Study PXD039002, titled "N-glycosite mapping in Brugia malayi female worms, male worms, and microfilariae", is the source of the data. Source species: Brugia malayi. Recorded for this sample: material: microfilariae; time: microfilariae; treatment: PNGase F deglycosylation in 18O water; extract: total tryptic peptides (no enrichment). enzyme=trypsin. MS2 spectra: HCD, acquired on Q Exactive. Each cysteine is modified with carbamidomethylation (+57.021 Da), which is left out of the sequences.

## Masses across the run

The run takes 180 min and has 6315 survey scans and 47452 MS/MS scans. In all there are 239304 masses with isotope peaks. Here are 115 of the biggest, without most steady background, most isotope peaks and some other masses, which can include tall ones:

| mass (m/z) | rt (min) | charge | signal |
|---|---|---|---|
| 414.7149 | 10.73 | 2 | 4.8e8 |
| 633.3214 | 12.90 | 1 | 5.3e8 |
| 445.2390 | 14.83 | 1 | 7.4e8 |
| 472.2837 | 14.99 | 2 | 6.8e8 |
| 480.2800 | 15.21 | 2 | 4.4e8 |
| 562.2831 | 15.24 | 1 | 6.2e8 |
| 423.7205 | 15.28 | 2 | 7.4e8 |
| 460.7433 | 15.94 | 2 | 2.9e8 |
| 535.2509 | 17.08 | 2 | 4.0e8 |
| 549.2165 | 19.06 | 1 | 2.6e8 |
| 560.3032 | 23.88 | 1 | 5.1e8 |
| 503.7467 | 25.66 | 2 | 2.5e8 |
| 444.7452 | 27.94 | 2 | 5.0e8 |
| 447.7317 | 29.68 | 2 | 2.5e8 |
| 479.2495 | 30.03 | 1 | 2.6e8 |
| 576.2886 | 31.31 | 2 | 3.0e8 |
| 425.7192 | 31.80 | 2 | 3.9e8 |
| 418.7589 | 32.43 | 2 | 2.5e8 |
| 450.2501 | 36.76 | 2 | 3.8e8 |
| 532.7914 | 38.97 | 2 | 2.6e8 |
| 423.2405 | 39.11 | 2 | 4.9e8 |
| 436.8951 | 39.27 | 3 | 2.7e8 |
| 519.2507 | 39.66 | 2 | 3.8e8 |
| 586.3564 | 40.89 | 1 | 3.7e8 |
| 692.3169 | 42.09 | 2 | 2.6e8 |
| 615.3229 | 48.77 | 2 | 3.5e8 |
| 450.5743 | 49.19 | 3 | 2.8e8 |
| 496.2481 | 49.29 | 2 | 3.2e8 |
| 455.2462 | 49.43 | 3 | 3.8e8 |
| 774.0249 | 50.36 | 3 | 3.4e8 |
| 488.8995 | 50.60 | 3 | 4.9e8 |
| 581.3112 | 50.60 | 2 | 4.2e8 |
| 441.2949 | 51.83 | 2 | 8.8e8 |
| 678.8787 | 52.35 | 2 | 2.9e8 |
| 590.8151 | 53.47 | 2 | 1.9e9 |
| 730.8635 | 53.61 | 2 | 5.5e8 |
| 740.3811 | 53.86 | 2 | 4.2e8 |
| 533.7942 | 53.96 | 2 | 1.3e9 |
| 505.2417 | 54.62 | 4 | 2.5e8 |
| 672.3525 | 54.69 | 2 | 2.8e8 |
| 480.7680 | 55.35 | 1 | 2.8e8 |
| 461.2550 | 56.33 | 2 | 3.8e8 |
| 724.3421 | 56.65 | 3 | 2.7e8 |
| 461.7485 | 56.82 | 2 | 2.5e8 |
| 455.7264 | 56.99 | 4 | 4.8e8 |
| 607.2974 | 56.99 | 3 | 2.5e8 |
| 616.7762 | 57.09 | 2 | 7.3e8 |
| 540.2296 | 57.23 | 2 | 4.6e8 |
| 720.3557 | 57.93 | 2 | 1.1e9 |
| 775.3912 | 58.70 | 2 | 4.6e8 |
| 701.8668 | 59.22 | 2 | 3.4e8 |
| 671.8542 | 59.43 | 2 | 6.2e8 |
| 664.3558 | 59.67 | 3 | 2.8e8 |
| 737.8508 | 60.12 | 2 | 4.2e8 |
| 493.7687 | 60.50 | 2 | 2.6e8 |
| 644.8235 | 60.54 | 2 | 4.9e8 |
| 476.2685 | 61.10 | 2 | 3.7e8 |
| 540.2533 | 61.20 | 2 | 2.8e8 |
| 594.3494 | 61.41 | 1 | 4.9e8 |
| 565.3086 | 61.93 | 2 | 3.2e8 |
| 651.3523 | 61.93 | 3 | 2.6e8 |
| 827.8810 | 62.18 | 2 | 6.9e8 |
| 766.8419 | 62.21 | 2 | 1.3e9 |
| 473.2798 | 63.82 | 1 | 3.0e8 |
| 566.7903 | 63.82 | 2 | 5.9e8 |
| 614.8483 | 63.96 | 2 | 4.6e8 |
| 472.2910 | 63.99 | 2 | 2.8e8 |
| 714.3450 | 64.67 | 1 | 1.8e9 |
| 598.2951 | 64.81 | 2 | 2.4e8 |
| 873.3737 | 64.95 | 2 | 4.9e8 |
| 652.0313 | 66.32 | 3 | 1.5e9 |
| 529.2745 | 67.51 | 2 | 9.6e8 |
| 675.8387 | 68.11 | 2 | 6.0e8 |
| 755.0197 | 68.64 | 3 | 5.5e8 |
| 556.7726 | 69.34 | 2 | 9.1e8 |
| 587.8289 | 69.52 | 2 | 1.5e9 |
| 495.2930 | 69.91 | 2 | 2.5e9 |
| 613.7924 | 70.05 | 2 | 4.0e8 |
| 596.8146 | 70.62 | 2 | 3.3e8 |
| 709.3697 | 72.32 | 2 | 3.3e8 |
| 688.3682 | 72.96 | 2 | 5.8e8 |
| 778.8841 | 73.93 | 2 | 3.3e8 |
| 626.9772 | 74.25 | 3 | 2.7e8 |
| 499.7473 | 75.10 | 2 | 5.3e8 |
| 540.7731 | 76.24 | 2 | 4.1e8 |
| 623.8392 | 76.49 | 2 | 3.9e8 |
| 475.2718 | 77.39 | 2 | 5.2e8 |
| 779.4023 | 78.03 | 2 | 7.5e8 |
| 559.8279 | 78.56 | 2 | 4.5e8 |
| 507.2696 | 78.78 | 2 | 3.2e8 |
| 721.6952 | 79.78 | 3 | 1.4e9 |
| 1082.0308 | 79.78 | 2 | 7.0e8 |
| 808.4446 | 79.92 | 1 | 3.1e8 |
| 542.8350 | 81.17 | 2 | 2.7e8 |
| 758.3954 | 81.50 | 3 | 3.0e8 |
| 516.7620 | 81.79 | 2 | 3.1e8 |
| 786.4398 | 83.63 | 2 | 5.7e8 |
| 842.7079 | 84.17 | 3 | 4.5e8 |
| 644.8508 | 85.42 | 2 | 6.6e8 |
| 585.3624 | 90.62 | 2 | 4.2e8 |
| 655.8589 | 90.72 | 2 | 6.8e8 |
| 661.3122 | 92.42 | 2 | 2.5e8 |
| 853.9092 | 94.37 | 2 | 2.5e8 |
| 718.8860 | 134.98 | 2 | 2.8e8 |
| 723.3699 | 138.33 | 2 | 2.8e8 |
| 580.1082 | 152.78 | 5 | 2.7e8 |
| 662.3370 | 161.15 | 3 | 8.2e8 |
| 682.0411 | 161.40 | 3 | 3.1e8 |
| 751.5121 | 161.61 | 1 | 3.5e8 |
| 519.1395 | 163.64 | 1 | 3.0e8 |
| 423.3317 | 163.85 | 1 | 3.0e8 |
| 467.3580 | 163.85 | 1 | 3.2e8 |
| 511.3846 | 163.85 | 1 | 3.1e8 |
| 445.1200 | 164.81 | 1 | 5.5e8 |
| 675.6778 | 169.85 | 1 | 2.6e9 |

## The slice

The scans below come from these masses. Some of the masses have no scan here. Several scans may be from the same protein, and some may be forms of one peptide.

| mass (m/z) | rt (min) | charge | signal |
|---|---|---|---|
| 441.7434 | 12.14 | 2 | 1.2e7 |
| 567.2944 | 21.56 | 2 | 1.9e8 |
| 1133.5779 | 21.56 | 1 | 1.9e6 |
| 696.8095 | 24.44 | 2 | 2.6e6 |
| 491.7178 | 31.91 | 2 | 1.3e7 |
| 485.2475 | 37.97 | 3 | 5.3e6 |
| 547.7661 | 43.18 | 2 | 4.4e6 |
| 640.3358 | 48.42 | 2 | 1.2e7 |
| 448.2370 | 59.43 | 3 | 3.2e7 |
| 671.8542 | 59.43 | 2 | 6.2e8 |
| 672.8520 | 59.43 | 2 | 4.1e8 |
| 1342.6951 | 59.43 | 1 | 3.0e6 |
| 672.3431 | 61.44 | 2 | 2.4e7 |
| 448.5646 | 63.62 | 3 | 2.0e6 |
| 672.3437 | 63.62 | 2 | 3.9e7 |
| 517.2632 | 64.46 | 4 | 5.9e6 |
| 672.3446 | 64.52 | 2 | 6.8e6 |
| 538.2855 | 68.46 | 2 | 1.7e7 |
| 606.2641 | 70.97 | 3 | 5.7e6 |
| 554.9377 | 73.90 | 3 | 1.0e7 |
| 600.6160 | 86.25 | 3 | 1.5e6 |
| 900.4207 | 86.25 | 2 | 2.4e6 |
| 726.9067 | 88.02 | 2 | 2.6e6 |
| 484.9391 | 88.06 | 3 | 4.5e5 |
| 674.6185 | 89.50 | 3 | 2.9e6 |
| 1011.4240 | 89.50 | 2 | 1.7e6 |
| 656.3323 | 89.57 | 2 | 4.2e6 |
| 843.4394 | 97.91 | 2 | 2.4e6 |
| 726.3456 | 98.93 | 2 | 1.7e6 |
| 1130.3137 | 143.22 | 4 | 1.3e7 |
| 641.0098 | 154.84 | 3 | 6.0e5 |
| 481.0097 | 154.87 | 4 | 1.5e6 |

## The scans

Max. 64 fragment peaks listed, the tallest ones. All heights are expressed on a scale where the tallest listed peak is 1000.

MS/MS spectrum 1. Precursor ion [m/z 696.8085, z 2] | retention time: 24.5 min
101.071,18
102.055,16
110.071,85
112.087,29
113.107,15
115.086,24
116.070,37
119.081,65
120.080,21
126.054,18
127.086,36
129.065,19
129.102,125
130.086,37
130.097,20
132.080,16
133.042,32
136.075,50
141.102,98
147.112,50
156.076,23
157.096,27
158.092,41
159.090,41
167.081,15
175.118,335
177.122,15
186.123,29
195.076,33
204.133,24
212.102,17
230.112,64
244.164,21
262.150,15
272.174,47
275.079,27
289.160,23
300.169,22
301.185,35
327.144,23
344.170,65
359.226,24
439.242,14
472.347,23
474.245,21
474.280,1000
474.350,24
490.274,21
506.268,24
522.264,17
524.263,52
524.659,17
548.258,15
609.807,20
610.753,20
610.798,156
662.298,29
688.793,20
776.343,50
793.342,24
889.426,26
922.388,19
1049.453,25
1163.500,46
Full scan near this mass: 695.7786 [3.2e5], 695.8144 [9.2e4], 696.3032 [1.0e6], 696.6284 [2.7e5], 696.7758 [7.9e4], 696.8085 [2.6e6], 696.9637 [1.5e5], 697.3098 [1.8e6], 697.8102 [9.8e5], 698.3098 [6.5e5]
Assigned peaks: y1 = 175.118; y2 = 289.160; y4 = 548.258; y5 = 662.298; y6 = 776.343; y7 = 889.426; y8 = 1049.453; y9 = 1163.500; b2 = 230.112; y1-NH3 = 158.092; b2-H2O = 212.102; imm Q = 101.071; imm R-NH3 = 112.087; imm C(cam) = 133.042
Peptide: TQNCINNCVNR
Probability: 99%
Other possibilities: n/a
From: Mitochondrial import inner membrane translocase subunit (bma-ddp-1, A0A0K0J066)

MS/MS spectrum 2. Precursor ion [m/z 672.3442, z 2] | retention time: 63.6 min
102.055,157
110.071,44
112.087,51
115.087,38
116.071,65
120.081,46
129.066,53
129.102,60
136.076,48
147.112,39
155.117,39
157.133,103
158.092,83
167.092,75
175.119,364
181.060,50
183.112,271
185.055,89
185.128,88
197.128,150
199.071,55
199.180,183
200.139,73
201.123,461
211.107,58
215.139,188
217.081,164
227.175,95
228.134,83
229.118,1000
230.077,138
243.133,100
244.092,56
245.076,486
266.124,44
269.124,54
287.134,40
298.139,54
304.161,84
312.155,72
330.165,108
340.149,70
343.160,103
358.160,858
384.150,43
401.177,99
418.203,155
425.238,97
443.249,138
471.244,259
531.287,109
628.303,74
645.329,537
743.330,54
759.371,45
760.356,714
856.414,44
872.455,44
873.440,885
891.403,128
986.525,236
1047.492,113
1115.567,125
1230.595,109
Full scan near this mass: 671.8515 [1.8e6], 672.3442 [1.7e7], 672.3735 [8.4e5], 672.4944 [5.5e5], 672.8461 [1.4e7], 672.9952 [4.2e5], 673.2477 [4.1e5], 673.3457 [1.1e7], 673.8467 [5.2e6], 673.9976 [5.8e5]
Assigned peaks: y1 = 175.119; y2 = 304.161; y3 = 418.203; y4 = 531.287; y5 = 645.329; y6 = 760.356; y7 = 873.440; y8 = 986.525; y9 = 1115.567; y10 = 1230.595; b2 = 229.118; b3 = 358.160; b4 = 471.244; y1-NH3 = 158.092; y2-NH3 = 287.134; y3-NH3 = 401.177; y5-NH3 = 628.303; y6-NH3 = 743.330; y7-NH3 = 856.414; b2-H2O = 211.107; b3-H2O = 340.149; a2 = 201.123; a3 = 330.165; a4 = 443.249; internal II-CO = 199.180; internal NL-CO = 200.139; internal EI-CO = 215.139; internal DE-CO = 217.081; internal II = 227.175; internal NL = 228.134; internal N[Deamidated]N = 230.077; internal EI = 243.133; internal NE = 244.092; internal DE = 245.076; internal IN[Deamidated]N = 343.160; imm E = 102.055; imm R-NH3 = 112.087
Peptide: IDEIIN[Deamidated]NLNER
Probability: 98%
Other possibilities: n/a
From: Bm10631 (17DIII, Q71TT6)

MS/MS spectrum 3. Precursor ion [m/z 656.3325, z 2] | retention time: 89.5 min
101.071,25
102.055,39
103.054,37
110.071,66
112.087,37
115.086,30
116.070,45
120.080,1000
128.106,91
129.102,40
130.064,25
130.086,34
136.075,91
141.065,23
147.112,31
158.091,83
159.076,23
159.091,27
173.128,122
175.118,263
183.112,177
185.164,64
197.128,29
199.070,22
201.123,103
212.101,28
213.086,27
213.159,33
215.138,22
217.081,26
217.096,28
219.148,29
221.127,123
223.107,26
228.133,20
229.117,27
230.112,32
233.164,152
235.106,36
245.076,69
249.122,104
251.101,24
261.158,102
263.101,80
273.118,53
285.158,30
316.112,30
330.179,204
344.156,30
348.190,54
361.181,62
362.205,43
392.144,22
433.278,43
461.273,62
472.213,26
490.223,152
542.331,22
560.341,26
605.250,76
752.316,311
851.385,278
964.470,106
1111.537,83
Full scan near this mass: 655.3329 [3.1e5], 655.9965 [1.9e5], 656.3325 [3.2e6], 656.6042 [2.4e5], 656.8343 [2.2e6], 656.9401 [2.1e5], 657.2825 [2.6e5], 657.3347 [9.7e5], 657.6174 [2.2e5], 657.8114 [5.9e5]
Assigned peaks: y1 = 175.118; y3 = 361.181; y4 = 490.223; y5 = 605.250; y6 = 752.316; y7 = 851.385; y8 = 964.470; y9 = 1111.537; b2 = 201.123; b3 = 348.190; b4 = 461.273; b5 = 560.341; y1-NH3 = 158.091; y2-NH3 = 273.118; y3-NH3 = 344.156; y4-H2O = 472.213; b2-H2O = 183.112; b3-H2O = 330.179; b5-H2O = 542.331; a2 = 173.128; a4 = 433.278; internal LV-CO = 185.164; internal LV = 213.159; internal DE-CO = 217.081; internal TF-CO = 221.127; internal FL-CO = 233.164; internal FD-CO = 235.106; internal DE = 245.076; internal TF = 249.122; internal FL = 261.158; internal FD = 263.101; internal DEA = 316.112; internal TFL = 362.205; internal FDE = 392.144; imm E = 102.055; imm R-NH3 = 112.087; imm F = 120.080
Peptide: VTFLVFDEADR
Probability: 99%
Other possibilities: n/a
From: RNA helicase (Bm2795, A0A0K0J7H2)

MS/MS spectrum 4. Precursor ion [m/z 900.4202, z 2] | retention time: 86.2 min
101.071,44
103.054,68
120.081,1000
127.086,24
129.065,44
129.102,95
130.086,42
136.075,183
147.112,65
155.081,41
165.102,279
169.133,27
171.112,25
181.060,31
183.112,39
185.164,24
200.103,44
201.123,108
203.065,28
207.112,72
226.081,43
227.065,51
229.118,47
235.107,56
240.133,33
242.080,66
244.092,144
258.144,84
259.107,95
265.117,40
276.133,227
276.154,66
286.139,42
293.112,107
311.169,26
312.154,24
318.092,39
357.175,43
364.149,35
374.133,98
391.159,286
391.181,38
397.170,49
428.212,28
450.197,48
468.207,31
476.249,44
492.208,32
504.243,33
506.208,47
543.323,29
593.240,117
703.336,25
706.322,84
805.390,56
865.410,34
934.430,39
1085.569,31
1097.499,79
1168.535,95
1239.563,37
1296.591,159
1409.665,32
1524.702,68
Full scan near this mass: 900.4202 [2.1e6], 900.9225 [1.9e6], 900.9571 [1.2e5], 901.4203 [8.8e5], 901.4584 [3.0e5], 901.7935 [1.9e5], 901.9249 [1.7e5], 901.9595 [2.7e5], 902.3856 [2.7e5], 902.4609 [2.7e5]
Assigned peaks: y1 = 147.112; y2 = 276.154; y3 = 391.181; y4 = 506.208; y5 = 593.240; y6 = 706.322; y7 = 805.390; y8 = 934.430; y9 = 1097.499; y10 = 1168.535; y11 = 1239.563; y12 = 1296.591; b2 = 276.133; b3 = 391.159; b4 = 504.243; b7 = 703.336; b13 = 1409.665; y1-H2O = 129.102; y1-NH3 = 130.086; y2-H2O = 258.144; b2-NH3 = 259.107; b3-NH3 = 374.133; a4 = 476.249; internal GA = 129.065; internal IG = 171.112; internal LS-H2O = 183.112; internal GAA = 200.103; internal LS = 201.123; internal SD = 203.065; internal AY-CO = 207.112; internal DI = 229.118; internal AY = 235.107; internal QD = 244.092; internal YE-CO = 265.117; internal DIG = 286.139; internal YE = 293.112; internal SDD = 318.092; internal QDI = 357.175; internal AYE = 364.149; imm Q = 101.071; imm F = 120.081; imm Y = 136.075
Peptide: FQDIGAAYEVLSDDEK
Probability: 99%
Other possibilities: n/a
From: DnaJ homolog dnj-20 (Bma-dnj-20, A0A4E9F807)

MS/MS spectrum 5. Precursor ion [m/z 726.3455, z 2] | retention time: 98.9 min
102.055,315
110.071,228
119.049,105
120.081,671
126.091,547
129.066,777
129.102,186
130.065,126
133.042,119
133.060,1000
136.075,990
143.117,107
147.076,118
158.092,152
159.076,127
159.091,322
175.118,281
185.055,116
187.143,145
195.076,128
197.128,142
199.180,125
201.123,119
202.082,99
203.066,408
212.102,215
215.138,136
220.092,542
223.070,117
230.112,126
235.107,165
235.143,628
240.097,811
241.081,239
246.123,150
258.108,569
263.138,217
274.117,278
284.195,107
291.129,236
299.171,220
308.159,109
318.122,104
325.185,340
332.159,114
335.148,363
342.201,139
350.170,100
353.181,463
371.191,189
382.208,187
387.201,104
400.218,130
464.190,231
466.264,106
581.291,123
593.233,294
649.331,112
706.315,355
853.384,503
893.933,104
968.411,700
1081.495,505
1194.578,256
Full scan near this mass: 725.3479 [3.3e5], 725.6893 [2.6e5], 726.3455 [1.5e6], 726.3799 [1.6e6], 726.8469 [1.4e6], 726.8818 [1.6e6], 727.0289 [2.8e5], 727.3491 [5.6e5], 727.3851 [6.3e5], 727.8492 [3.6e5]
Assigned peaks: y1 = 175.118; y2 = 335.148; y3 = 464.190; y4 = 593.233; y5 = 706.315; y6 = 853.384; y7 = 968.411; y8 = 1081.495; y9 = 1194.578; b2 = 258.108; b3 = 371.191; y1-NH3 = 158.092; y2-NH3 = 318.122; b2-H2O = 240.097; b2-NH3 = 241.081; b3-H2O = 353.181; b4-H2O = 466.264; b5-H2O = 581.291; a1 = 102.055; a2 = 230.112; internal ILD = 342.201; imm F = 120.081; imm C(cam) = 133.042
Peptide: EQILDFLEECR
Probability: 99%
Other possibilities: n/a
From: Alpha-catulin (Bma-ctn-1, A0A4E9FH25)

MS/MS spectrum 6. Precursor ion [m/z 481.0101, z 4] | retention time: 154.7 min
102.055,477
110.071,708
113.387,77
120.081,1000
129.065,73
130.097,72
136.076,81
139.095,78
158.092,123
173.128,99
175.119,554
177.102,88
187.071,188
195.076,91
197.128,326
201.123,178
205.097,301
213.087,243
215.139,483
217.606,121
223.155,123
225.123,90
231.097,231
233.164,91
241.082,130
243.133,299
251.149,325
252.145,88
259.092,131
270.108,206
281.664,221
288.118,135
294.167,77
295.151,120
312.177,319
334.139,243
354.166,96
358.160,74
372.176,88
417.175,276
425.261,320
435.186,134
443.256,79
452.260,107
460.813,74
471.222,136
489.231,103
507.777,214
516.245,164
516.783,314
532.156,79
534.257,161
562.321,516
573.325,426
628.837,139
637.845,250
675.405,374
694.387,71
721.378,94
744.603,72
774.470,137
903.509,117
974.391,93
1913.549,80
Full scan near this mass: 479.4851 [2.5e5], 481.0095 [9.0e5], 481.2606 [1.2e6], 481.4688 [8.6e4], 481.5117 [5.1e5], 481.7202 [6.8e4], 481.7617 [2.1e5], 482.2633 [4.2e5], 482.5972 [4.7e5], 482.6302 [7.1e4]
Assigned peaks: y1 = 175.119; y2 = 312.177; y3 = 425.261; y4 = 562.321; y4²⁺ = 281.664; y5 = 675.405; y6 = 774.470; y7 = 903.509; y7²⁺ = 452.260; y8²⁺ = 516.783; y9²⁺ = 573.325; y10²⁺ = 637.845; y11²⁺ = 694.387; b2 = 205.097; b3 = 334.139; b4 = 435.186; b5 = 534.257; y1-NH3 = 158.092; y2-H2O = 294.167; y2-NH3 = 295.151; y7-H2O²⁺ = 443.256; y8-H2O²⁺ = 507.777; y10-H2O²⁺ = 628.837; b4-H2O = 417.175; b5-H2O = 516.245; a2 = 177.102; internal TV-CO = 173.128; internal GE = 187.071; internal TV = 201.123; internal ET-H2O = 213.087; internal LE-CO = 215.139; internal LH-CO = 223.155; internal LE-H2O = 225.123; internal ET = 231.097; internal EE-H2O = 241.082; internal LE = 243.133; internal LH = 251.149; internal EE = 259.092; internal GET-H2O = 270.108; internal GET = 288.118; internal ELE-H2O = 354.166; internal EEV = 358.160; internal ELE = 372.176; imm E = 102.055; imm H = 110.071; imm F = 120.081
Peptide: FGETVLELEEVLHIHR
Probability: 99%
Other possibilities: n/a
From: Bm9345 (Bm9345, A0A0I9N898)

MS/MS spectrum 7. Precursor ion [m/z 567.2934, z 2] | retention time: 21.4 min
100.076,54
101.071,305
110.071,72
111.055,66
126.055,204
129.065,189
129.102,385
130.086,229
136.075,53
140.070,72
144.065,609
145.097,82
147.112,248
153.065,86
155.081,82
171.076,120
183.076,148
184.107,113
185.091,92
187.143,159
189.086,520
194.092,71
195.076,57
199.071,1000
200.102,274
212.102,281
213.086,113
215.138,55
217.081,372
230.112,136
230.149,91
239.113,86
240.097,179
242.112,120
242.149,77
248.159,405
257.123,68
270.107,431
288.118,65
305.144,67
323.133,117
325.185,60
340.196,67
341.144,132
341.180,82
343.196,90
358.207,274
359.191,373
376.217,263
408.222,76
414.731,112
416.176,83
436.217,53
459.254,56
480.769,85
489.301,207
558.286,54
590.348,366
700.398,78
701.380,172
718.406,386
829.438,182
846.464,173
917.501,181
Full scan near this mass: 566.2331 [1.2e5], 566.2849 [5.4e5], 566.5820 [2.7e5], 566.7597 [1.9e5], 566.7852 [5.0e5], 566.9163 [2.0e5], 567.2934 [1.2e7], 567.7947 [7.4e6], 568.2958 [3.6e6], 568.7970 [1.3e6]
Assigned peaks: y1 = 147.112; y2 = 248.159; y3 = 376.217; y4 = 489.301; y5 = 590.348; y6 = 718.406; y7 = 846.464; y8 = 917.501; y8²⁺ = 459.254; b2 = 217.081; b3 = 288.118; b4 = 416.176; y1-H2O = 129.102; y1-NH3 = 130.086; y2-H2O = 230.149; y3-H2O = 358.207; y3-NH3 = 359.191; y6-H2O = 700.398; y6-NH3 = 701.380; y7-NH3 = 829.438; y7-H2O²⁺ = 414.731; b2-H2O = 199.071; b3-H2O = 270.107; a2 = 189.086; precursor-H2O²⁺ = 558.286; internal TI-CO = 187.143; internal AQ = 200.102; internal QT-H2O = 212.102; internal TI = 215.138; internal QT = 230.112; internal IQ = 242.149; internal QQ = 257.123; internal QTI-H2O = 325.185; internal QTI = 343.196; imm Q = 101.071
Peptide: DTAQQTIQTK
Probability: 99%
Other possibilities: n/a
From: Bm10631 (17DIII, Q71TT6)

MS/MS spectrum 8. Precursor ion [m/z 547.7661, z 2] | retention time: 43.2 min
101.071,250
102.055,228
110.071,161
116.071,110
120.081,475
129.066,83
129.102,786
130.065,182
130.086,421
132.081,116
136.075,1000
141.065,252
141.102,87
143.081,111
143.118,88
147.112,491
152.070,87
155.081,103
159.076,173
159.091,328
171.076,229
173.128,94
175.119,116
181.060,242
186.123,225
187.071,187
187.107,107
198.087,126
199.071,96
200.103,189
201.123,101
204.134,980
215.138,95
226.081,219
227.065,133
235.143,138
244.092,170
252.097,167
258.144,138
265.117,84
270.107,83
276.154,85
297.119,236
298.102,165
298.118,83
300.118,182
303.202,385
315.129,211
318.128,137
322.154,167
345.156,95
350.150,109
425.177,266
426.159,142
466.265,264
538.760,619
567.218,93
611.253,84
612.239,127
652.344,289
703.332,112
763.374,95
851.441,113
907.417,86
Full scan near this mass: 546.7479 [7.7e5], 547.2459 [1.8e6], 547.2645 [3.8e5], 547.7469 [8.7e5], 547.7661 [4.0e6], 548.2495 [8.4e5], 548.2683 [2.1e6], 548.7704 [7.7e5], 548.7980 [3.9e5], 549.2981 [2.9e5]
Assigned peaks: y1 = 147.112; y2 = 204.134; y3 = 303.202; y4 = 466.265; y5 = 652.344; y7 = 851.441; b2 = 244.092; b3 = 315.129; y1-H2O = 129.102; y1-NH3 = 130.086; y2-H2O = 186.123; y2-NH3 = 187.107; y6-NH3 = 763.374; b2-H2O = 226.081; b2-NH3 = 227.065; b3-H2O = 297.119; b3-NH3 = 298.102; b4-H2O = 425.177; b4-NH3 = 426.159; b5-H2O = 611.253; b5-NH3 = 612.239; a1 = 101.071; precursor-H2O²⁺ = 538.760; internal DA-CO = 159.076; internal DA = 187.071; internal AQ = 200.103; internal WY-CO = 322.154; internal WY = 350.150; imm Y = 136.075; imm W = 159.091
Peptide: QDAQWYVGK
Probability: 99%
Other possibilities: n/a
From: Large ribosomal subunit protein eL33 (bma-rpl-33.2, A0A0J9XS33)

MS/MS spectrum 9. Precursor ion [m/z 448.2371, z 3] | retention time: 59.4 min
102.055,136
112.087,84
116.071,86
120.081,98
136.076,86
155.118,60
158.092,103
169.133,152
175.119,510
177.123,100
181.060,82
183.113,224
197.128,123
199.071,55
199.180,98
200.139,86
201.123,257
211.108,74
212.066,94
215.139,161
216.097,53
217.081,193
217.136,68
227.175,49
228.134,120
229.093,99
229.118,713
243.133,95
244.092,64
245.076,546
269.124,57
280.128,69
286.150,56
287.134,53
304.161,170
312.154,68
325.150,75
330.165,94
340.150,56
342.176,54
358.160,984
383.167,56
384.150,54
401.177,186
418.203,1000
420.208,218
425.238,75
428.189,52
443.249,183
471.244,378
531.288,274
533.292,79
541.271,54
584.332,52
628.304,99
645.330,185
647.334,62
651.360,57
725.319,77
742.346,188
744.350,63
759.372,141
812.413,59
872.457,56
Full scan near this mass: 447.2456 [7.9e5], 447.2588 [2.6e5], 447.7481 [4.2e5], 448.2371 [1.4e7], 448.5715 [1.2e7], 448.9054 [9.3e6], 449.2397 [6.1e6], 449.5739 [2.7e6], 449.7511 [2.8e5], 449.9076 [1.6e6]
Compared with scan 2, the neutral mass is about 0.98 Da lighter. The peaks in common include that scan's b2, b3, b4, y1, y2, y3, y4 and y5. Moved by the same mass: that scan's y6 to 759.372, y7 to 872.457.
Assigned peaks: y1 = 175.119; y2 = 304.161; y3 = 418.203; y4 = 531.288; y5 = 645.330; y6 = 759.372; y7 = 872.457; b2 = 229.118; b3 = 358.160; b4 = 471.244; b5 = 584.332; b7 = 812.413; y1-NH3 = 158.092; y2-H2O = 286.150; y2-NH3 = 287.134; y3-NH3 = 401.177; y5-NH3 = 628.304; y6-NH3 = 742.346; b2-H2O = 211.108; b3-H2O = 340.150; a2 = 201.123; a3 = 330.165; a4 = 443.249; internal II-CO = 199.180; internal IN-CO = 200.139; internal EI-CO = 215.139; internal NE-CO = 216.097; internal DE-CO = 217.081; internal II = 227.175; internal IN = 228.134; internal NN = 229.093; internal EI = 243.133; internal NE = 244.092; internal DE = 245.076; internal INN = 342.176; imm E = 102.055; imm R-NH3 = 112.087
Peptide: IDEIINNLNER
Probability: 99%
Other possibilities: n/a
From: Bm10631 (17DIII, Q71TT6)

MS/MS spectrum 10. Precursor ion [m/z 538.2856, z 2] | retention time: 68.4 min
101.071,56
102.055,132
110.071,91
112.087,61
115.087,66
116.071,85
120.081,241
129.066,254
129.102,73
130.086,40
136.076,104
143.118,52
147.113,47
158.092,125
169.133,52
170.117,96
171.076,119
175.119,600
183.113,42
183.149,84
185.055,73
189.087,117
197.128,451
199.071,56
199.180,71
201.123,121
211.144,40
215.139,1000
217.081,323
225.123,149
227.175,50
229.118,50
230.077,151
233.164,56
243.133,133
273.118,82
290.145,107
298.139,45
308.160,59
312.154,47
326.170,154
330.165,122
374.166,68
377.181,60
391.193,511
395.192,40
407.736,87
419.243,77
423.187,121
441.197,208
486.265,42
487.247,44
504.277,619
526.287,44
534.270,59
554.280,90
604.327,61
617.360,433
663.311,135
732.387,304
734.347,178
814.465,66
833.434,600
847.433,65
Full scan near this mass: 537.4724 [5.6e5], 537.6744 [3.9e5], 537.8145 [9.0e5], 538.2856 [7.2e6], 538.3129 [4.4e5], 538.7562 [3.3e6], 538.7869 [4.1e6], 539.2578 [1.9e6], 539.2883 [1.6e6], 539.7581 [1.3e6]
Assigned peaks: y1 = 175.119; y2 = 290.145; y3 = 391.193; y4 = 504.277; y5 = 617.360; y6 = 732.387; y7 = 833.434; b2 = 243.133; y1-NH3 = 158.092; y2-NH3 = 273.118; y3-NH3 = 374.166; y4-H2O = 486.265; y4-NH3 = 487.247; b2-H2O = 225.123; b3-H2O = 326.170; b4-H2O = 441.197; b5-H2O = 554.280; a1 = 102.055; a2 = 215.139; internal TD-CO = 189.087; internal TD-H2O = 199.071; internal LL-CO = 199.180; internal DL-CO = 201.123; internal TD = 217.081; internal LL = 227.175; internal DL = 229.118; internal ITD-H2O = 312.154; internal ITD = 330.165; imm R-NH3 = 112.087
Peptide: EITDLLTDR
Probability: 99%
Other possibilities: n/a
From: Bm10631 (17DIII, Q71TT6)

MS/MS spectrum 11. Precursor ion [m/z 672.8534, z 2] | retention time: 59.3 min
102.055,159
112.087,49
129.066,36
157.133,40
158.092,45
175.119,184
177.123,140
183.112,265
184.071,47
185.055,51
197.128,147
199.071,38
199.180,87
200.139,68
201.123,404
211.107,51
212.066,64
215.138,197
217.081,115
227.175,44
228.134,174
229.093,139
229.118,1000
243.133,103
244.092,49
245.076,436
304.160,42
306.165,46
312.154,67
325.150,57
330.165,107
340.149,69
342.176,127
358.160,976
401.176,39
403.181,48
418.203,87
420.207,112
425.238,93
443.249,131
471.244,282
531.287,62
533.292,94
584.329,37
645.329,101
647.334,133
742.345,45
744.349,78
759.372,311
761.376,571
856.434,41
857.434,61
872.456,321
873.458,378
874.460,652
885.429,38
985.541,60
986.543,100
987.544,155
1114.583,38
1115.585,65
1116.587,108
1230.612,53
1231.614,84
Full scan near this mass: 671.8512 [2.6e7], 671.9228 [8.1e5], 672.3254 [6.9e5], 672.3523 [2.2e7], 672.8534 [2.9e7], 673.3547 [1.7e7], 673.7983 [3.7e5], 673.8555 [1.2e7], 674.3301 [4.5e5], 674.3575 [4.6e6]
Assigned peaks: y1 = 175.119; y2 = 304.160; y3 = 418.203; y4 = 531.287; y5 = 645.329; y6 = 759.372; y7 = 872.456; y8 = 985.541; y9 = 1114.583; b2 = 229.118; b3 = 358.160; b4 = 471.244; b5 = 584.329; y1-NH3 = 158.092; y3-NH3 = 401.176; y6-NH3 = 742.345; b2-H2O = 211.107; b3-H2O = 340.149; a2 = 201.123; a3 = 330.165; a4 = 443.249; internal II-CO = 199.180; internal IN-CO = 200.139; internal EI-CO = 215.138; internal DE-CO = 217.081; internal II = 227.175; internal IN = 228.134; internal NN = 229.093; internal EI = 243.133; internal NE = 244.092; internal DE = 245.076; internal INN = 342.176; imm E = 102.055; imm R-NH3 = 112.087; y7 isotope = 873.458; y7 2nd isotope = 874.460; y8 isotope = 986.543; y8 2nd isotope = 987.544; y9 isotope = 1115.585; y9 2nd isotope = 1116.587
Peptide: IDEIINNLNER picked at isotope +2
Probability: 99%
Other possibilities: n/a
From: Bm10631 (17DIII, Q71TT6)

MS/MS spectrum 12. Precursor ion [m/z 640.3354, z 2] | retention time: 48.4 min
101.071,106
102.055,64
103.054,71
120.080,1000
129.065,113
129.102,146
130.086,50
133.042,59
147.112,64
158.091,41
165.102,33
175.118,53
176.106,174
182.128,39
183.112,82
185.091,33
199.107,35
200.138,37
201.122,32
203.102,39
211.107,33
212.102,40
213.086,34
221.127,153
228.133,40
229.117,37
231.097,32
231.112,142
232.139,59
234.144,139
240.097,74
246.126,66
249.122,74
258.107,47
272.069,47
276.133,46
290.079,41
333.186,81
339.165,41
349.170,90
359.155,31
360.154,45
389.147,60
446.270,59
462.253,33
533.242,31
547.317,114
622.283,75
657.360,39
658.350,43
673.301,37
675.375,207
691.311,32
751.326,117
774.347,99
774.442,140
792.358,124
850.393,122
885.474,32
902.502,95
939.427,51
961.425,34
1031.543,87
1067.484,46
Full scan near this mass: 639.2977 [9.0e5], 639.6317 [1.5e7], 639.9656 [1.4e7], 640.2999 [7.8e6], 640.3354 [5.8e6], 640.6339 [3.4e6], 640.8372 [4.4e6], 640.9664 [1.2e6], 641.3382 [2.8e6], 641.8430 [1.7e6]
Assigned peaks: y1 = 175.118; y2 = 232.139; y3 = 333.186; y4 = 446.270; y5 = 547.317; y6 = 675.375; y7 = 774.442; y8 = 902.502; y9 = 1031.543; b2 = 249.122; y1-NH3 = 158.091; y6-H2O = 657.360; y6-NH3 = 658.350; y8-NH3 = 885.474; b2-H2O = 231.112; b3-H2O = 360.154; a2 = 221.127; internal QV-CO = 200.138; internal TE-CO = 203.102; internal TE-H2O = 213.086; internal QV = 228.133; internal TE = 231.097; internal EQ-H2O = 240.097; internal EQ = 258.107; internal TEQ = 359.155; imm Q = 101.071; imm E = 102.055; imm F = 120.080
Peptide: FTEQVQTLTGR
Probability: 99%
Other possibilities: n/a
From: Mitochondrial import inner membrane translocase subunit (bma-ddp-1, A0A0K0J066)

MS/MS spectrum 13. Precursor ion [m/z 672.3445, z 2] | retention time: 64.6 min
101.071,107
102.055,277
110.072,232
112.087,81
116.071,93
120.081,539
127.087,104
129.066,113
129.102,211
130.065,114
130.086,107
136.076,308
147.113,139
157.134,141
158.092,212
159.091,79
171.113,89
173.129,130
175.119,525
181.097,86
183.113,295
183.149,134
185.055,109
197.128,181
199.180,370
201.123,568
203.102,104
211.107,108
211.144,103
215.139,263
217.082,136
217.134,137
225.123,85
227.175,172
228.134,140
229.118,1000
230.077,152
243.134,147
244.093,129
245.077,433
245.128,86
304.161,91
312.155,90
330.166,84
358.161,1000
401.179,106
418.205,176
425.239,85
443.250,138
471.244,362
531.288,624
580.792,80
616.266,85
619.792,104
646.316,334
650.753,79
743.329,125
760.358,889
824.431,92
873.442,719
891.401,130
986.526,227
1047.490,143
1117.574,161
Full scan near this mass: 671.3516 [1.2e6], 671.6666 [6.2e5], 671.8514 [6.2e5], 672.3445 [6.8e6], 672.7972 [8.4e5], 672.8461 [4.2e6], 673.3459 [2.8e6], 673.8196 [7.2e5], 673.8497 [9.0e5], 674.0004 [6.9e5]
The same precursor as scan 2. A modification may sit on another residue here, which would move the fragments between the two sites. Shared peaks include that scan's b4, y1, y2, y3, y4, y6, y7 and y8.
Assigned peaks: y1 = 175.119; y2 = 304.161; y3 = 418.205; y4 = 531.288; y5 = 646.316; y6 = 760.358; y7 = 873.442; y8 = 986.526; b2 = 229.118; b3 = 358.161; b4 = 471.244; y1-NH3 = 158.092; y3-NH3 = 401.179; y6-NH3 = 743.329; b2-H2O = 211.107; a2 = 201.123; a3 = 330.166; a4 = 443.250; internal II-CO = 199.180; internal EI-CO = 215.139; internal DE-CO = 217.082; internal EI-H2O = 225.123; internal II = 227.175; internal IN = 228.134; internal NN[Deamidated] = 230.077; internal EI = 243.134; internal NE = 244.093; internal DE = 245.077; imm E = 102.055; imm R-NH3 = 112.087
Peptide: IDEIINN[Deamidated]LNER
Probability: 99%
Other possibilities: n/a
From: Bm10631 (17DIII, Q71TT6)

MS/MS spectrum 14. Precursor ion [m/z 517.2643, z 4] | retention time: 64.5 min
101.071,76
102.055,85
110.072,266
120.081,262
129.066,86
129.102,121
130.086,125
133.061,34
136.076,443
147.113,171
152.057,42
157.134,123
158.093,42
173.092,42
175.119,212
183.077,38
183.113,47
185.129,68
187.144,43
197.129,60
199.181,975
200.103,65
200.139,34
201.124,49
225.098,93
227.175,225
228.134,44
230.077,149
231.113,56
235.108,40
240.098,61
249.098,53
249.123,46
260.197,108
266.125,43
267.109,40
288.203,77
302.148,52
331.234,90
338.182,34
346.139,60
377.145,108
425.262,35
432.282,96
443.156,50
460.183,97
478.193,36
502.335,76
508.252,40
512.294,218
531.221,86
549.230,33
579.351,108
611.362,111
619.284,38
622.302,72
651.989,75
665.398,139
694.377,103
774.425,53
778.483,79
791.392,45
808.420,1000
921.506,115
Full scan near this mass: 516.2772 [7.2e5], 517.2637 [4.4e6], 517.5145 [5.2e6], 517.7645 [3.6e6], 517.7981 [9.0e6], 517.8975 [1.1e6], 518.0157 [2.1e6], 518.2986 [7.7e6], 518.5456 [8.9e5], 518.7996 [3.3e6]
Assigned peaks: y1 = 175.119; y2 = 288.203; y3 = 425.262; y4 = 512.294; y5 = 611.362; y6 = 774.425; b2 = 185.129; y1-NH3 = 158.093; a2 = 157.134; internal SHL = 338.182; internal QIEH = 508.252; imm Q = 101.071; imm E = 102.055; imm H = 110.072; imm Y = 136.076
Peptide: IAQIEHQVEDEYVSHLR
Probability: 90%
Other possibilities: n/a
From: BMA-DNJ-1 (Bma-dnj-1, A0A5S6PC92)
Another precursor seems to contribute: LINDFTALK, charge 2, m/z 517.80; its peaks: y1 = 147.113; b2 = 227.175; y2 = 260.197; y3 = 331.234; y4 = 432.282; y5 = 579.351; y6 = 694.377; y7 = 808.420; y8 = 921.506

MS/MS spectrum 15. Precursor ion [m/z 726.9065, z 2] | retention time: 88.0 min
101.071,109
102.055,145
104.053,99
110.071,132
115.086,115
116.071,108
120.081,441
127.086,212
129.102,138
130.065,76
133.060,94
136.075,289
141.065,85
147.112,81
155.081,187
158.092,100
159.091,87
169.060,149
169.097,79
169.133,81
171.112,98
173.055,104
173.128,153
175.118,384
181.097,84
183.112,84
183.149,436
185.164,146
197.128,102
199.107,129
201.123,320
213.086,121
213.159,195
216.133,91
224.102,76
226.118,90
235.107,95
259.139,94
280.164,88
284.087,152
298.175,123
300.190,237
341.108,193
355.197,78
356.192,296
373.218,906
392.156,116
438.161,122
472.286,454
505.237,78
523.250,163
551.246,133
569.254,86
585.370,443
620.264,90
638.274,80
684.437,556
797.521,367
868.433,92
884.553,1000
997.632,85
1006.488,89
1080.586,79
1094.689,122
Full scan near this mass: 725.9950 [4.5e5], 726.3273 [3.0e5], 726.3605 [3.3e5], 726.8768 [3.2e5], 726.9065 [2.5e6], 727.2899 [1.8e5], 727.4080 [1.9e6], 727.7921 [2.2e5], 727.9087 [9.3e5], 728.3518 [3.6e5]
Assigned peaks: y1 = 175.118; y3 = 373.218; y4 = 472.286; y5 = 585.370; y6 = 684.437; y7 = 797.521; y8 = 884.553; y9 = 997.632; y10 = 1094.689; b6 = 569.254; b9 = 868.433; b11 = 1080.586; y1-NH3 = 158.092; y2-NH3 = 259.139; y3-NH3 = 356.192; b2-H2O = 169.060; b3-H2O = 284.087; b4-H2O = 341.108; b5-H2O = 438.161; b6-H2O = 551.246; b7-H2O = 638.274; a1 = 102.055; internal GP-CO = 127.086; internal GP = 155.081; internal VP-CO = 169.133; internal PT-CO = 171.112; internal GD = 173.055; internal IS-CO = 173.128; internal PT-H2O = 181.097; internal IS-H2O = 183.112; internal LV-CO = 185.164; internal VP = 197.128; internal PT = 199.107; internal IS = 201.123; internal LV = 213.159; internal PIS-H2O = 280.164; internal PIS = 298.175; internal SLV = 300.190; internal GPIS = 355.197
Peptide: EGDGPISLVIVPTR
Probability: 99%
Other possibilities: n/a
From: RNA helicase (Bm2795, A0A0K0J7H2)

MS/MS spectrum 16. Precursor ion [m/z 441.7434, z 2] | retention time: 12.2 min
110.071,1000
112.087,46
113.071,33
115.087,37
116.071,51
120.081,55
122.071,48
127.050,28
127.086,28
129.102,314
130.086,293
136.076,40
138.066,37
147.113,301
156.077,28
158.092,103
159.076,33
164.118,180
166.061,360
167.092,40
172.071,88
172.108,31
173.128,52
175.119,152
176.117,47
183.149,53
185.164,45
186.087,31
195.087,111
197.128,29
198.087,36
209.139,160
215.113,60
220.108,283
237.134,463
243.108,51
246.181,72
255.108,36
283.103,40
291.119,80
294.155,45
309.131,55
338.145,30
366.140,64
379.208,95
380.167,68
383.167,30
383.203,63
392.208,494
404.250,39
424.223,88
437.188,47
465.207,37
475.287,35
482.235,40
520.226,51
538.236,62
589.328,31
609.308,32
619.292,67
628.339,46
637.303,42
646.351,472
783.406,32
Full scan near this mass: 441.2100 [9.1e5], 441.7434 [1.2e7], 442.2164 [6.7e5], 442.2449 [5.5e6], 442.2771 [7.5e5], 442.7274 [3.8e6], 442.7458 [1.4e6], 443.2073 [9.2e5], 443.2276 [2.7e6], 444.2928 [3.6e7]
Assigned peaks: y1 = 147.113; y2 = 246.181; y4 = 404.250; y5 = 475.287; y6 = 589.328; y7 = 646.351; y8 = 783.406; y8²⁺ = 392.208; b2 = 237.134; b3 = 294.155; b7 = 637.303; y1-H2O = 129.102; y1-NH3 = 130.086; y7-H2O = 628.339; y8-H2O²⁺ = 383.203; b7-H2O = 619.292; a2 = 209.139; a7 = 609.308; internal NA-CO = 158.092; internal GT = 159.076; internal HG-CO = 167.092; internal GN = 172.071; internal NA = 186.087; internal HG = 195.087; internal GNA = 243.108; internal HGN = 309.131; internal HGNA = 380.167; imm H = 110.071
Peptide: VHGNAGTVK
Probability: 99%
Other possibilities: n/a
From: Large ribosomal subunit protein eL33 (bma-rpl-33.2, A0A0J9XS33)

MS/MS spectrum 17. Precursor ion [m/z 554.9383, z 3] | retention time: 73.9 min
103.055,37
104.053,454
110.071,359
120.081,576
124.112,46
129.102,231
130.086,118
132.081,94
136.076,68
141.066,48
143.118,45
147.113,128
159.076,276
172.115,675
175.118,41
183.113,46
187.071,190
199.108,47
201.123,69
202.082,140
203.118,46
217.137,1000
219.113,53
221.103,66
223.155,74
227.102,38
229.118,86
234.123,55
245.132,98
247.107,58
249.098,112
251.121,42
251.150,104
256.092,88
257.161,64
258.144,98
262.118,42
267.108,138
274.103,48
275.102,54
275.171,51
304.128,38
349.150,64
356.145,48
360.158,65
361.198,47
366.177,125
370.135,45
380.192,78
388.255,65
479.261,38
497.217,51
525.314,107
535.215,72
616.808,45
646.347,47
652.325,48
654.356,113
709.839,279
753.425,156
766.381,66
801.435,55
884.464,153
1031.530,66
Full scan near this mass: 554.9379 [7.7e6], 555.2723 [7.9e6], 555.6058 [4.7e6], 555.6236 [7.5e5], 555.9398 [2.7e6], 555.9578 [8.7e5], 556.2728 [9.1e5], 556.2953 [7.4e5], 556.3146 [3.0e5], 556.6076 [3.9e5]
Assigned peaks: y1 = 147.113; y2 = 275.171; y3 = 388.255; y4 = 525.314; y5 = 654.356; y6 = 753.425; y7 = 884.464; y8 = 1031.530; y10²⁺ = 616.808; y11²⁺ = 652.325; y12²⁺ = 709.839; y13²⁺ = 766.381; b2 = 245.132; b3 = 360.158; y1-H2O = 129.102; y1-NH3 = 130.086; y2-H2O = 257.161; y2-NH3 = 258.144; a2 = 217.137; internal AS-H2O = 141.066; internal AS = 159.076; internal DA = 187.071; internal ID-CO = 201.123; internal SN = 202.082; internal HL-CO = 223.155; internal ID = 229.118; internal NF-CO = 234.123; internal EH-H2O = 249.098; internal HL = 251.150; internal DAS-H2O = 256.092; internal NF = 262.118; internal EH = 267.108; internal DAS = 274.103; internal SNF = 349.150; internal VEH = 366.177; internal EHL = 380.192; internal VEHL = 479.261; internal MVEH = 497.217; imm M = 104.053; imm H = 110.071; imm F = 120.081
Peptide: MIDASNFMVEHLQK
Probability: 99%
Other possibilities: n/a
From: Mitochondrial import inner membrane translocase subunit (bma-ddp-1, A0A0K0J066)

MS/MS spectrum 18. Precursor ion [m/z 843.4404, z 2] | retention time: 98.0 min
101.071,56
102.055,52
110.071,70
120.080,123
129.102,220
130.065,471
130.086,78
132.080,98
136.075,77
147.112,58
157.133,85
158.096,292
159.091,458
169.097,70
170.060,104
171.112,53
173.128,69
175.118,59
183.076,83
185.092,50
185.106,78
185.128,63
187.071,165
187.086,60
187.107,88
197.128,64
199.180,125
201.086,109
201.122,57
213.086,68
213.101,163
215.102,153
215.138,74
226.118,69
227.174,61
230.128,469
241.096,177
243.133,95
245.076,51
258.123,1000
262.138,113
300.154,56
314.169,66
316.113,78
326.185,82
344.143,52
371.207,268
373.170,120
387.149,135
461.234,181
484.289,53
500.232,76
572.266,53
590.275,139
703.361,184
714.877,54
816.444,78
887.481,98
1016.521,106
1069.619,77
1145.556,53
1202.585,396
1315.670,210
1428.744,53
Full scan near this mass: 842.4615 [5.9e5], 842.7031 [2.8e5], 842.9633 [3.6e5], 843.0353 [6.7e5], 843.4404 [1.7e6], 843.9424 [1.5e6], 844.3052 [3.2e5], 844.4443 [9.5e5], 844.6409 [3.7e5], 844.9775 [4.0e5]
Assigned peaks: y1 = 147.112; y2 = 262.138; y4 = 461.234; y5 = 590.275; y6 = 703.361; y7 = 816.444; y8 = 887.481; y9 = 1016.521; y10 = 1145.556; y11 = 1202.585; y12 = 1315.670; y13 = 1428.744; y13²⁺ = 714.877; b2 = 258.123; b3 = 371.207; b4 = 484.289; y1-H2O = 129.102; y1-NH3 = 130.086; y3-NH3 = 373.170; y5-H2O = 572.266; a2 = 230.128; internal AI-CO = 157.133; internal LG = 171.112; internal EA-H2O = 183.076; internal AI = 185.128; internal GE = 187.071; internal IL-CO = 199.180; internal EA = 201.086; internal IE-CO = 215.138; internal IL = 227.174; internal IE = 243.133; internal LGE = 300.154; internal EAI = 314.169; internal GEE = 316.113; internal GEEA = 387.149; imm Q = 101.071; imm E = 102.055; imm W = 159.091
Peptide: WAILGEEAIIEAQDK
Probability: 99%
Other possibilities: n/a
From: Bm10631 (17DIII, Q71TT6)

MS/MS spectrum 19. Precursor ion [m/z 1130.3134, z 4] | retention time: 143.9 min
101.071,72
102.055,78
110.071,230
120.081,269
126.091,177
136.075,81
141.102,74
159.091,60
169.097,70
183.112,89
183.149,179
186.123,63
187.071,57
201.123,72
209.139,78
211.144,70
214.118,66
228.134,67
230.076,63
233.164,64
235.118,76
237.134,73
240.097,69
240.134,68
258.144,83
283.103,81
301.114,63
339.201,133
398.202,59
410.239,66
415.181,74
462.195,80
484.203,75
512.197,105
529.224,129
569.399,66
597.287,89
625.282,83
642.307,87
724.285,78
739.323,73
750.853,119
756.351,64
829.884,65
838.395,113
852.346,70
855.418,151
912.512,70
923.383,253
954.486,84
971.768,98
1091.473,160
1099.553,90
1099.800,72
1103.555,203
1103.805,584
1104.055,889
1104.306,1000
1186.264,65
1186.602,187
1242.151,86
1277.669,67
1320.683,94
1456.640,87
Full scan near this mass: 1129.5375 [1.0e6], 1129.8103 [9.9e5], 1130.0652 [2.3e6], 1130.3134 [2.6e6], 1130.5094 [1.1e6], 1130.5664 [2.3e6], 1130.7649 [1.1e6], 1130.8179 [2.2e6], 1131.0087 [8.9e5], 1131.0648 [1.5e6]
Assigned peaks: none made
Peptide: unknown

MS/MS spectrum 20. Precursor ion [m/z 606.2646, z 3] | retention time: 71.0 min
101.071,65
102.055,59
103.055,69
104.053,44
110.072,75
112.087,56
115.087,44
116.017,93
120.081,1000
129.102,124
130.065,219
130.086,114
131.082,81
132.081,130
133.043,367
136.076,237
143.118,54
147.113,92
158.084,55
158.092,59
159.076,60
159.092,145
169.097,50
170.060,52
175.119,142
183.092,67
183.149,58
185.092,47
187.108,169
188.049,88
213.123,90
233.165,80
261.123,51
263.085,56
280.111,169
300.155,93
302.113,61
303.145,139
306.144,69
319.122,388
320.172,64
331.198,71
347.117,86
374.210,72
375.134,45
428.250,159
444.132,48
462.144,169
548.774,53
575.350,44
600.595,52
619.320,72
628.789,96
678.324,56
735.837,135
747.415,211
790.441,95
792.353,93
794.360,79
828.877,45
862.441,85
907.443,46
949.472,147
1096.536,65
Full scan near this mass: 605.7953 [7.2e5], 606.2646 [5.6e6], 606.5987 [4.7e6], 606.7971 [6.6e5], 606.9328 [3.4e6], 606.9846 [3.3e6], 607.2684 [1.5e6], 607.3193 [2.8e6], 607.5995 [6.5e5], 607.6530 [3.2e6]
Assigned peaks: y1 = 147.113; y3 = 331.198; y4 = 428.250; y6 = 747.415; y6²⁺ = 374.210; y7 = 862.441; y8 = 949.472; y9 = 1096.536; y9²⁺ = 548.774; y10²⁺ = 628.789; y11²⁺ = 678.324; y12²⁺ = 735.837; y13²⁺ = 828.877; b2 = 347.117; b3 = 462.144; y1-H2O = 129.102; y1-NH3 = 130.086; b3-H2O = 444.132; a1 = 133.043; a2 = 319.122; internal PS = 185.092; internal WD = 302.113; internal YR = 320.172; internal DVC = 375.134; imm R-NH3 = 112.087; imm F = 120.081; imm Y = 136.076; imm W = 159.092
Peptide: CWDVCFSDYRPPSK
Probability: 99%
Other possibilities: n/a
From: Mitochondrial import inner membrane translocase subunit (bma-ddp-1, A0A0K0J066)

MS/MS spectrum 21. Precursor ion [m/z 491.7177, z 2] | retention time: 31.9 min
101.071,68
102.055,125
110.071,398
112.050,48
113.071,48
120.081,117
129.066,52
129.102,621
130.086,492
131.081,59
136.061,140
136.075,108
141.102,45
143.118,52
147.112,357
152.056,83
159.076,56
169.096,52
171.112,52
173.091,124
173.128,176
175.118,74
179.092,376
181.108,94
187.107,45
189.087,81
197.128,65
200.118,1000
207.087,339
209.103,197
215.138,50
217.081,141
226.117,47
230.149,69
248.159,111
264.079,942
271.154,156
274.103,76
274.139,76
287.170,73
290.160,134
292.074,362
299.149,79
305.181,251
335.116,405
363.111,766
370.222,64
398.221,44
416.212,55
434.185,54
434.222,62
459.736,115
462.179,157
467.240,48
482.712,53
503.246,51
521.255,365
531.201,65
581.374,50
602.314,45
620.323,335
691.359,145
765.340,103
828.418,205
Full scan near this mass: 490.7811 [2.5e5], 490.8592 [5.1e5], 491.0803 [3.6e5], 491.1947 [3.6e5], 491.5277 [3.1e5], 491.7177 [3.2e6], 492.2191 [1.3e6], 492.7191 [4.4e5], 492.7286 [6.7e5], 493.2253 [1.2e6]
Assigned peaks: y1 = 147.112; y3 = 305.181; y4 = 434.222; b2 = 226.117; y1-H2O = 129.102; y1-NH3 = 130.086; y2-NH3 = 187.107; y3-H2O = 287.170; y4-H2O = 416.212; y4-NH3²⁺ = 209.103; b4-H2O = 531.201; a1 = 101.071; precursor-H2O²⁺ = 482.712; imm E = 102.055; imm Y = 136.075
Peptide: QPYCETGK
Probability: 95%
Other possibilities: n/a
From: BMA-ALP-1 (Bma-alp-1, A0A4E9EU71)

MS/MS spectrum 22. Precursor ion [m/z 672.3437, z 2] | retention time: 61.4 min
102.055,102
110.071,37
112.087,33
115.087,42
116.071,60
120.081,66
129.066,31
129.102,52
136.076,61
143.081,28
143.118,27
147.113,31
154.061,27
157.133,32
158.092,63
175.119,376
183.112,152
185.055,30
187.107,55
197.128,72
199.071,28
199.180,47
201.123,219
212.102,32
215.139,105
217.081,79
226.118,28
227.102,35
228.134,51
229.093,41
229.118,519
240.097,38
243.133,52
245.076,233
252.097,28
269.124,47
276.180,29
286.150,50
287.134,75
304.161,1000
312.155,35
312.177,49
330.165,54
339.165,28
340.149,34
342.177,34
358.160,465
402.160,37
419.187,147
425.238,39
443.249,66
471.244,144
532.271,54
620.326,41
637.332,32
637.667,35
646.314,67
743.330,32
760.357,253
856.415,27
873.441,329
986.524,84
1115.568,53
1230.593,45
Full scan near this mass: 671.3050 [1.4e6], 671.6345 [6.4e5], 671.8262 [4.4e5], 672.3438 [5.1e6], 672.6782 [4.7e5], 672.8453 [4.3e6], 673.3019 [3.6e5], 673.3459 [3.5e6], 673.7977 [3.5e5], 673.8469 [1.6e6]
Same precursor as scan 2, but 2 min earlier. A modification may sit on another residue here, which would move the fragments between the two sites. Shared peaks include that scan's b4, y1, y2, y6, y7, y8, y9 and y10.
Assigned peaks: y1 = 175.119; y2 = 304.161; y3 = 419.187; y4 = 532.271; y5 = 646.314; y6 = 760.357; y7 = 873.441; y8 = 986.524; y9 = 1115.568; y10 = 1230.593; b2 = 229.118; b3 = 358.160; b4 = 471.244; y1-NH3 = 158.092; y2-H2O = 286.150; y2-NH3 = 287.134; y3-NH3 = 402.160; y6-NH3 = 743.330; y7-NH3 = 856.415; b3-H2O = 340.149; a2 = 201.123; a3 = 330.165; a4 = 443.249; internal EI-CO = 215.139; internal DE-CO = 217.081; internal IN = 228.134; internal NN = 229.093; internal EI = 243.133; internal DE = 245.076; internal INN = 342.177; imm E = 102.055; imm R-NH3 = 112.087
Peptide: IDEIINNLN[Deamidated]ER
Probability: 99%
Other possibilities: n/a
From: Bm10631 (17DIII, Q71TT6)

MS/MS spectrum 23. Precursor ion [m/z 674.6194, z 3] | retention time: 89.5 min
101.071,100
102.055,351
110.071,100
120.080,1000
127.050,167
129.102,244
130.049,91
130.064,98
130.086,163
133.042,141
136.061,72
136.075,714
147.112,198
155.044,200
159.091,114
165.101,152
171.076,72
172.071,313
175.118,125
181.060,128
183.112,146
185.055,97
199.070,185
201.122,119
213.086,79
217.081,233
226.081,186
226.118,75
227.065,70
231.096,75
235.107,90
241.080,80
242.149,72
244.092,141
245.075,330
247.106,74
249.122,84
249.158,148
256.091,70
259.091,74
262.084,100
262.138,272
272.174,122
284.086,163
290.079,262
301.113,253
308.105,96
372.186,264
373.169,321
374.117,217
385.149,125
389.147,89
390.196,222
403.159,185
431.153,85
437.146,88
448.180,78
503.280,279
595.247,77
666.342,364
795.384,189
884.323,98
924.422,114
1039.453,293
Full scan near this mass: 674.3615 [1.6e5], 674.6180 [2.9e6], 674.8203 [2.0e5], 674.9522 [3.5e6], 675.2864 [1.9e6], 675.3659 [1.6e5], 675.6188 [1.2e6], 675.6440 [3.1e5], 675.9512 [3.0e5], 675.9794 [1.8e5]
Assigned peaks: y1 = 147.112; y2 = 262.138; y3 = 390.196; y4 = 503.280; y5 = 666.342; y6 = 795.384; y7 = 924.422; y8 = 1039.453; b2 = 172.071; b3 = 301.113; b4 = 448.180; b5 = 595.247; b7 = 884.323; y1-H2O = 129.102; y1-NH3 = 130.086; y3-H2O = 372.186; y3-NH3 = 373.169; b2-NH3 = 155.044; b3-NH3 = 284.086; b4-NH3 = 431.153; internal DE-CO = 217.081; internal NE-H2O = 226.081; internal DE-H2O = 227.065; internal EE-CO = 231.096; internal EE-H2O = 241.080; internal IQ = 242.149; internal NE = 244.092; internal DE = 245.075; internal EE = 259.091; internal CE-CO = 262.084; internal CE = 290.079; internal FC = 308.105; internal DEE = 374.117; internal CEV = 389.147; internal FCE = 437.146; imm Q = 101.071; imm E = 102.055; imm F = 120.080; imm C(cam) = 133.042; imm Y = 136.075
Peptide: GNEFFCEVDEEYIQDK
Probability: 99%
Other possibilities: n/a
From: Casein kinase II subunit beta (Bm1_48865, A8QBV5)

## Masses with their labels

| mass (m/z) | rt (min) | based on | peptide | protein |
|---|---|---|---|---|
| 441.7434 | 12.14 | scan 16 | VHGNAGTVK | bma-rpl-33.2 |
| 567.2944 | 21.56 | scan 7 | DTAQQTIQTK | 17DIII |
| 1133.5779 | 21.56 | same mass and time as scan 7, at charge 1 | DTAQQTIQTK | 17DIII |
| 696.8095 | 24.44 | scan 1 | TQNCINNCVNR | bma-ddp-1 |
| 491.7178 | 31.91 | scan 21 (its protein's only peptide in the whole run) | QPYCETGK | Bma-alp-1 (rests on one peptide) |
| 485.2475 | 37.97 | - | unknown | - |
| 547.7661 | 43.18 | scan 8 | QDAQWYVGK | bma-rpl-33.2 |
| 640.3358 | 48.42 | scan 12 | FTEQVQTLTGR | bma-ddp-1 |
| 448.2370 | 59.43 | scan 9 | IDEIINNLNER | 17DIII |
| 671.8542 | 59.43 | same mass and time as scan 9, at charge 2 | IDEIINNLNER | 17DIII |
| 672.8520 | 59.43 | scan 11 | IDEIINNLNER picked at isotope +2 | 17DIII |
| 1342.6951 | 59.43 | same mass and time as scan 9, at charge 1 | IDEIINNLNER | 17DIII |
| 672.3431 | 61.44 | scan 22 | IDEIINNLN[Deamidated]ER | 17DIII |
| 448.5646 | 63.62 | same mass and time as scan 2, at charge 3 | IDEIIN[Deamidated]NLNER | 17DIII |
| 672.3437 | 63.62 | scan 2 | IDEIIN[Deamidated]NLNER | 17DIII |
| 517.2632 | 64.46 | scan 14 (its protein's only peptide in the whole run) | IAQIEHQVEDEYVSHLR | Bma-dnj-1 (rests on one peptide) |
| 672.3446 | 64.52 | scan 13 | IDEIINN[Deamidated]LNER | 17DIII |
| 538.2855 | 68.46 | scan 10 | EITDLLTDR | 17DIII |
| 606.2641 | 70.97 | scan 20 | CWDVCFSDYRPPSK | bma-ddp-1 |
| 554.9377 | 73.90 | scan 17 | MIDASNFMVEHLQK | bma-ddp-1 |
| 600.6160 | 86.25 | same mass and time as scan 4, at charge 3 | FQDIGAAYEVLSDDEK | Bma-dnj-20 |
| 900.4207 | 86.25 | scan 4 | FQDIGAAYEVLSDDEK | Bma-dnj-20 |
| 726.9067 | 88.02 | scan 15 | EGDGPISLVIVPTR | RNA helicase (A0A0K0J7H2) |
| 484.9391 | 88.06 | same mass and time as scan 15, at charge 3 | EGDGPISLVIVPTR | RNA helicase (A0A0K0J7H2) |
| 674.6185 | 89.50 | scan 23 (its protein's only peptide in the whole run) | GNEFFCEVDEEYIQDK | Casein kinase II subunit beta (A8QBV5) (rests on one peptide) |
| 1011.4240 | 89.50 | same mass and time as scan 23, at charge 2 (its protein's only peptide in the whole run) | GNEFFCEVDEEYIQDK | Casein kinase II subunit beta (A8QBV5) (rests on one peptide) |
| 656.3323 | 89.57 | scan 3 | VTFLVFDEADR | RNA helicase (A0A0K0J7H2) |
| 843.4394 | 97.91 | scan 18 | WAILGEEAIIEAQDK | 17DIII |
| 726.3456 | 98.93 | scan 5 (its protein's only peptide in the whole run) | EQILDFLEECR | Bma-ctn-1 (rests on one peptide) |
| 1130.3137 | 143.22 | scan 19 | unknown | - |
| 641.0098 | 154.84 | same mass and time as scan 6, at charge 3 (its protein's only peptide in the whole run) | FGETVLELEEVLHIHR | Bm9345 (A0A0I9N898) (rests on one peptide) |
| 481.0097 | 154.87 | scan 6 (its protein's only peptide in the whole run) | FGETVLELEEVLHIHR | Bm9345 (A0A0I9N898) (rests on one peptide) |

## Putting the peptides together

- Scans 1, 12, 17 and 20: 4 peptides of Mitochondrial import inner membrane translocase subunit (bma-ddp-1, A0A0K0J066). These scans cover residues 33-57 and 62-86 of its 93 residues.
- Scans 2, 7, 9, 10, 11, 13, 18 and 22: 4 peptides of Bm10631 (17DIII, Q71TT6). These scans cover residues 119-148 and 157-171 of its 206 residues.
- Scans 3 and 15: 2 peptides of RNA helicase (Bm2795, A0A0K0J7H2). These scans cover residues 341-354 and 419-429 of its 808 residues.
- Scans 8 and 16: 2 peptides of Large ribosomal subunit protein eL33 (bma-rpl-33.2, A0A0J9XS33). These scans cover residues 50-58 and 90-98 of its 123 residues.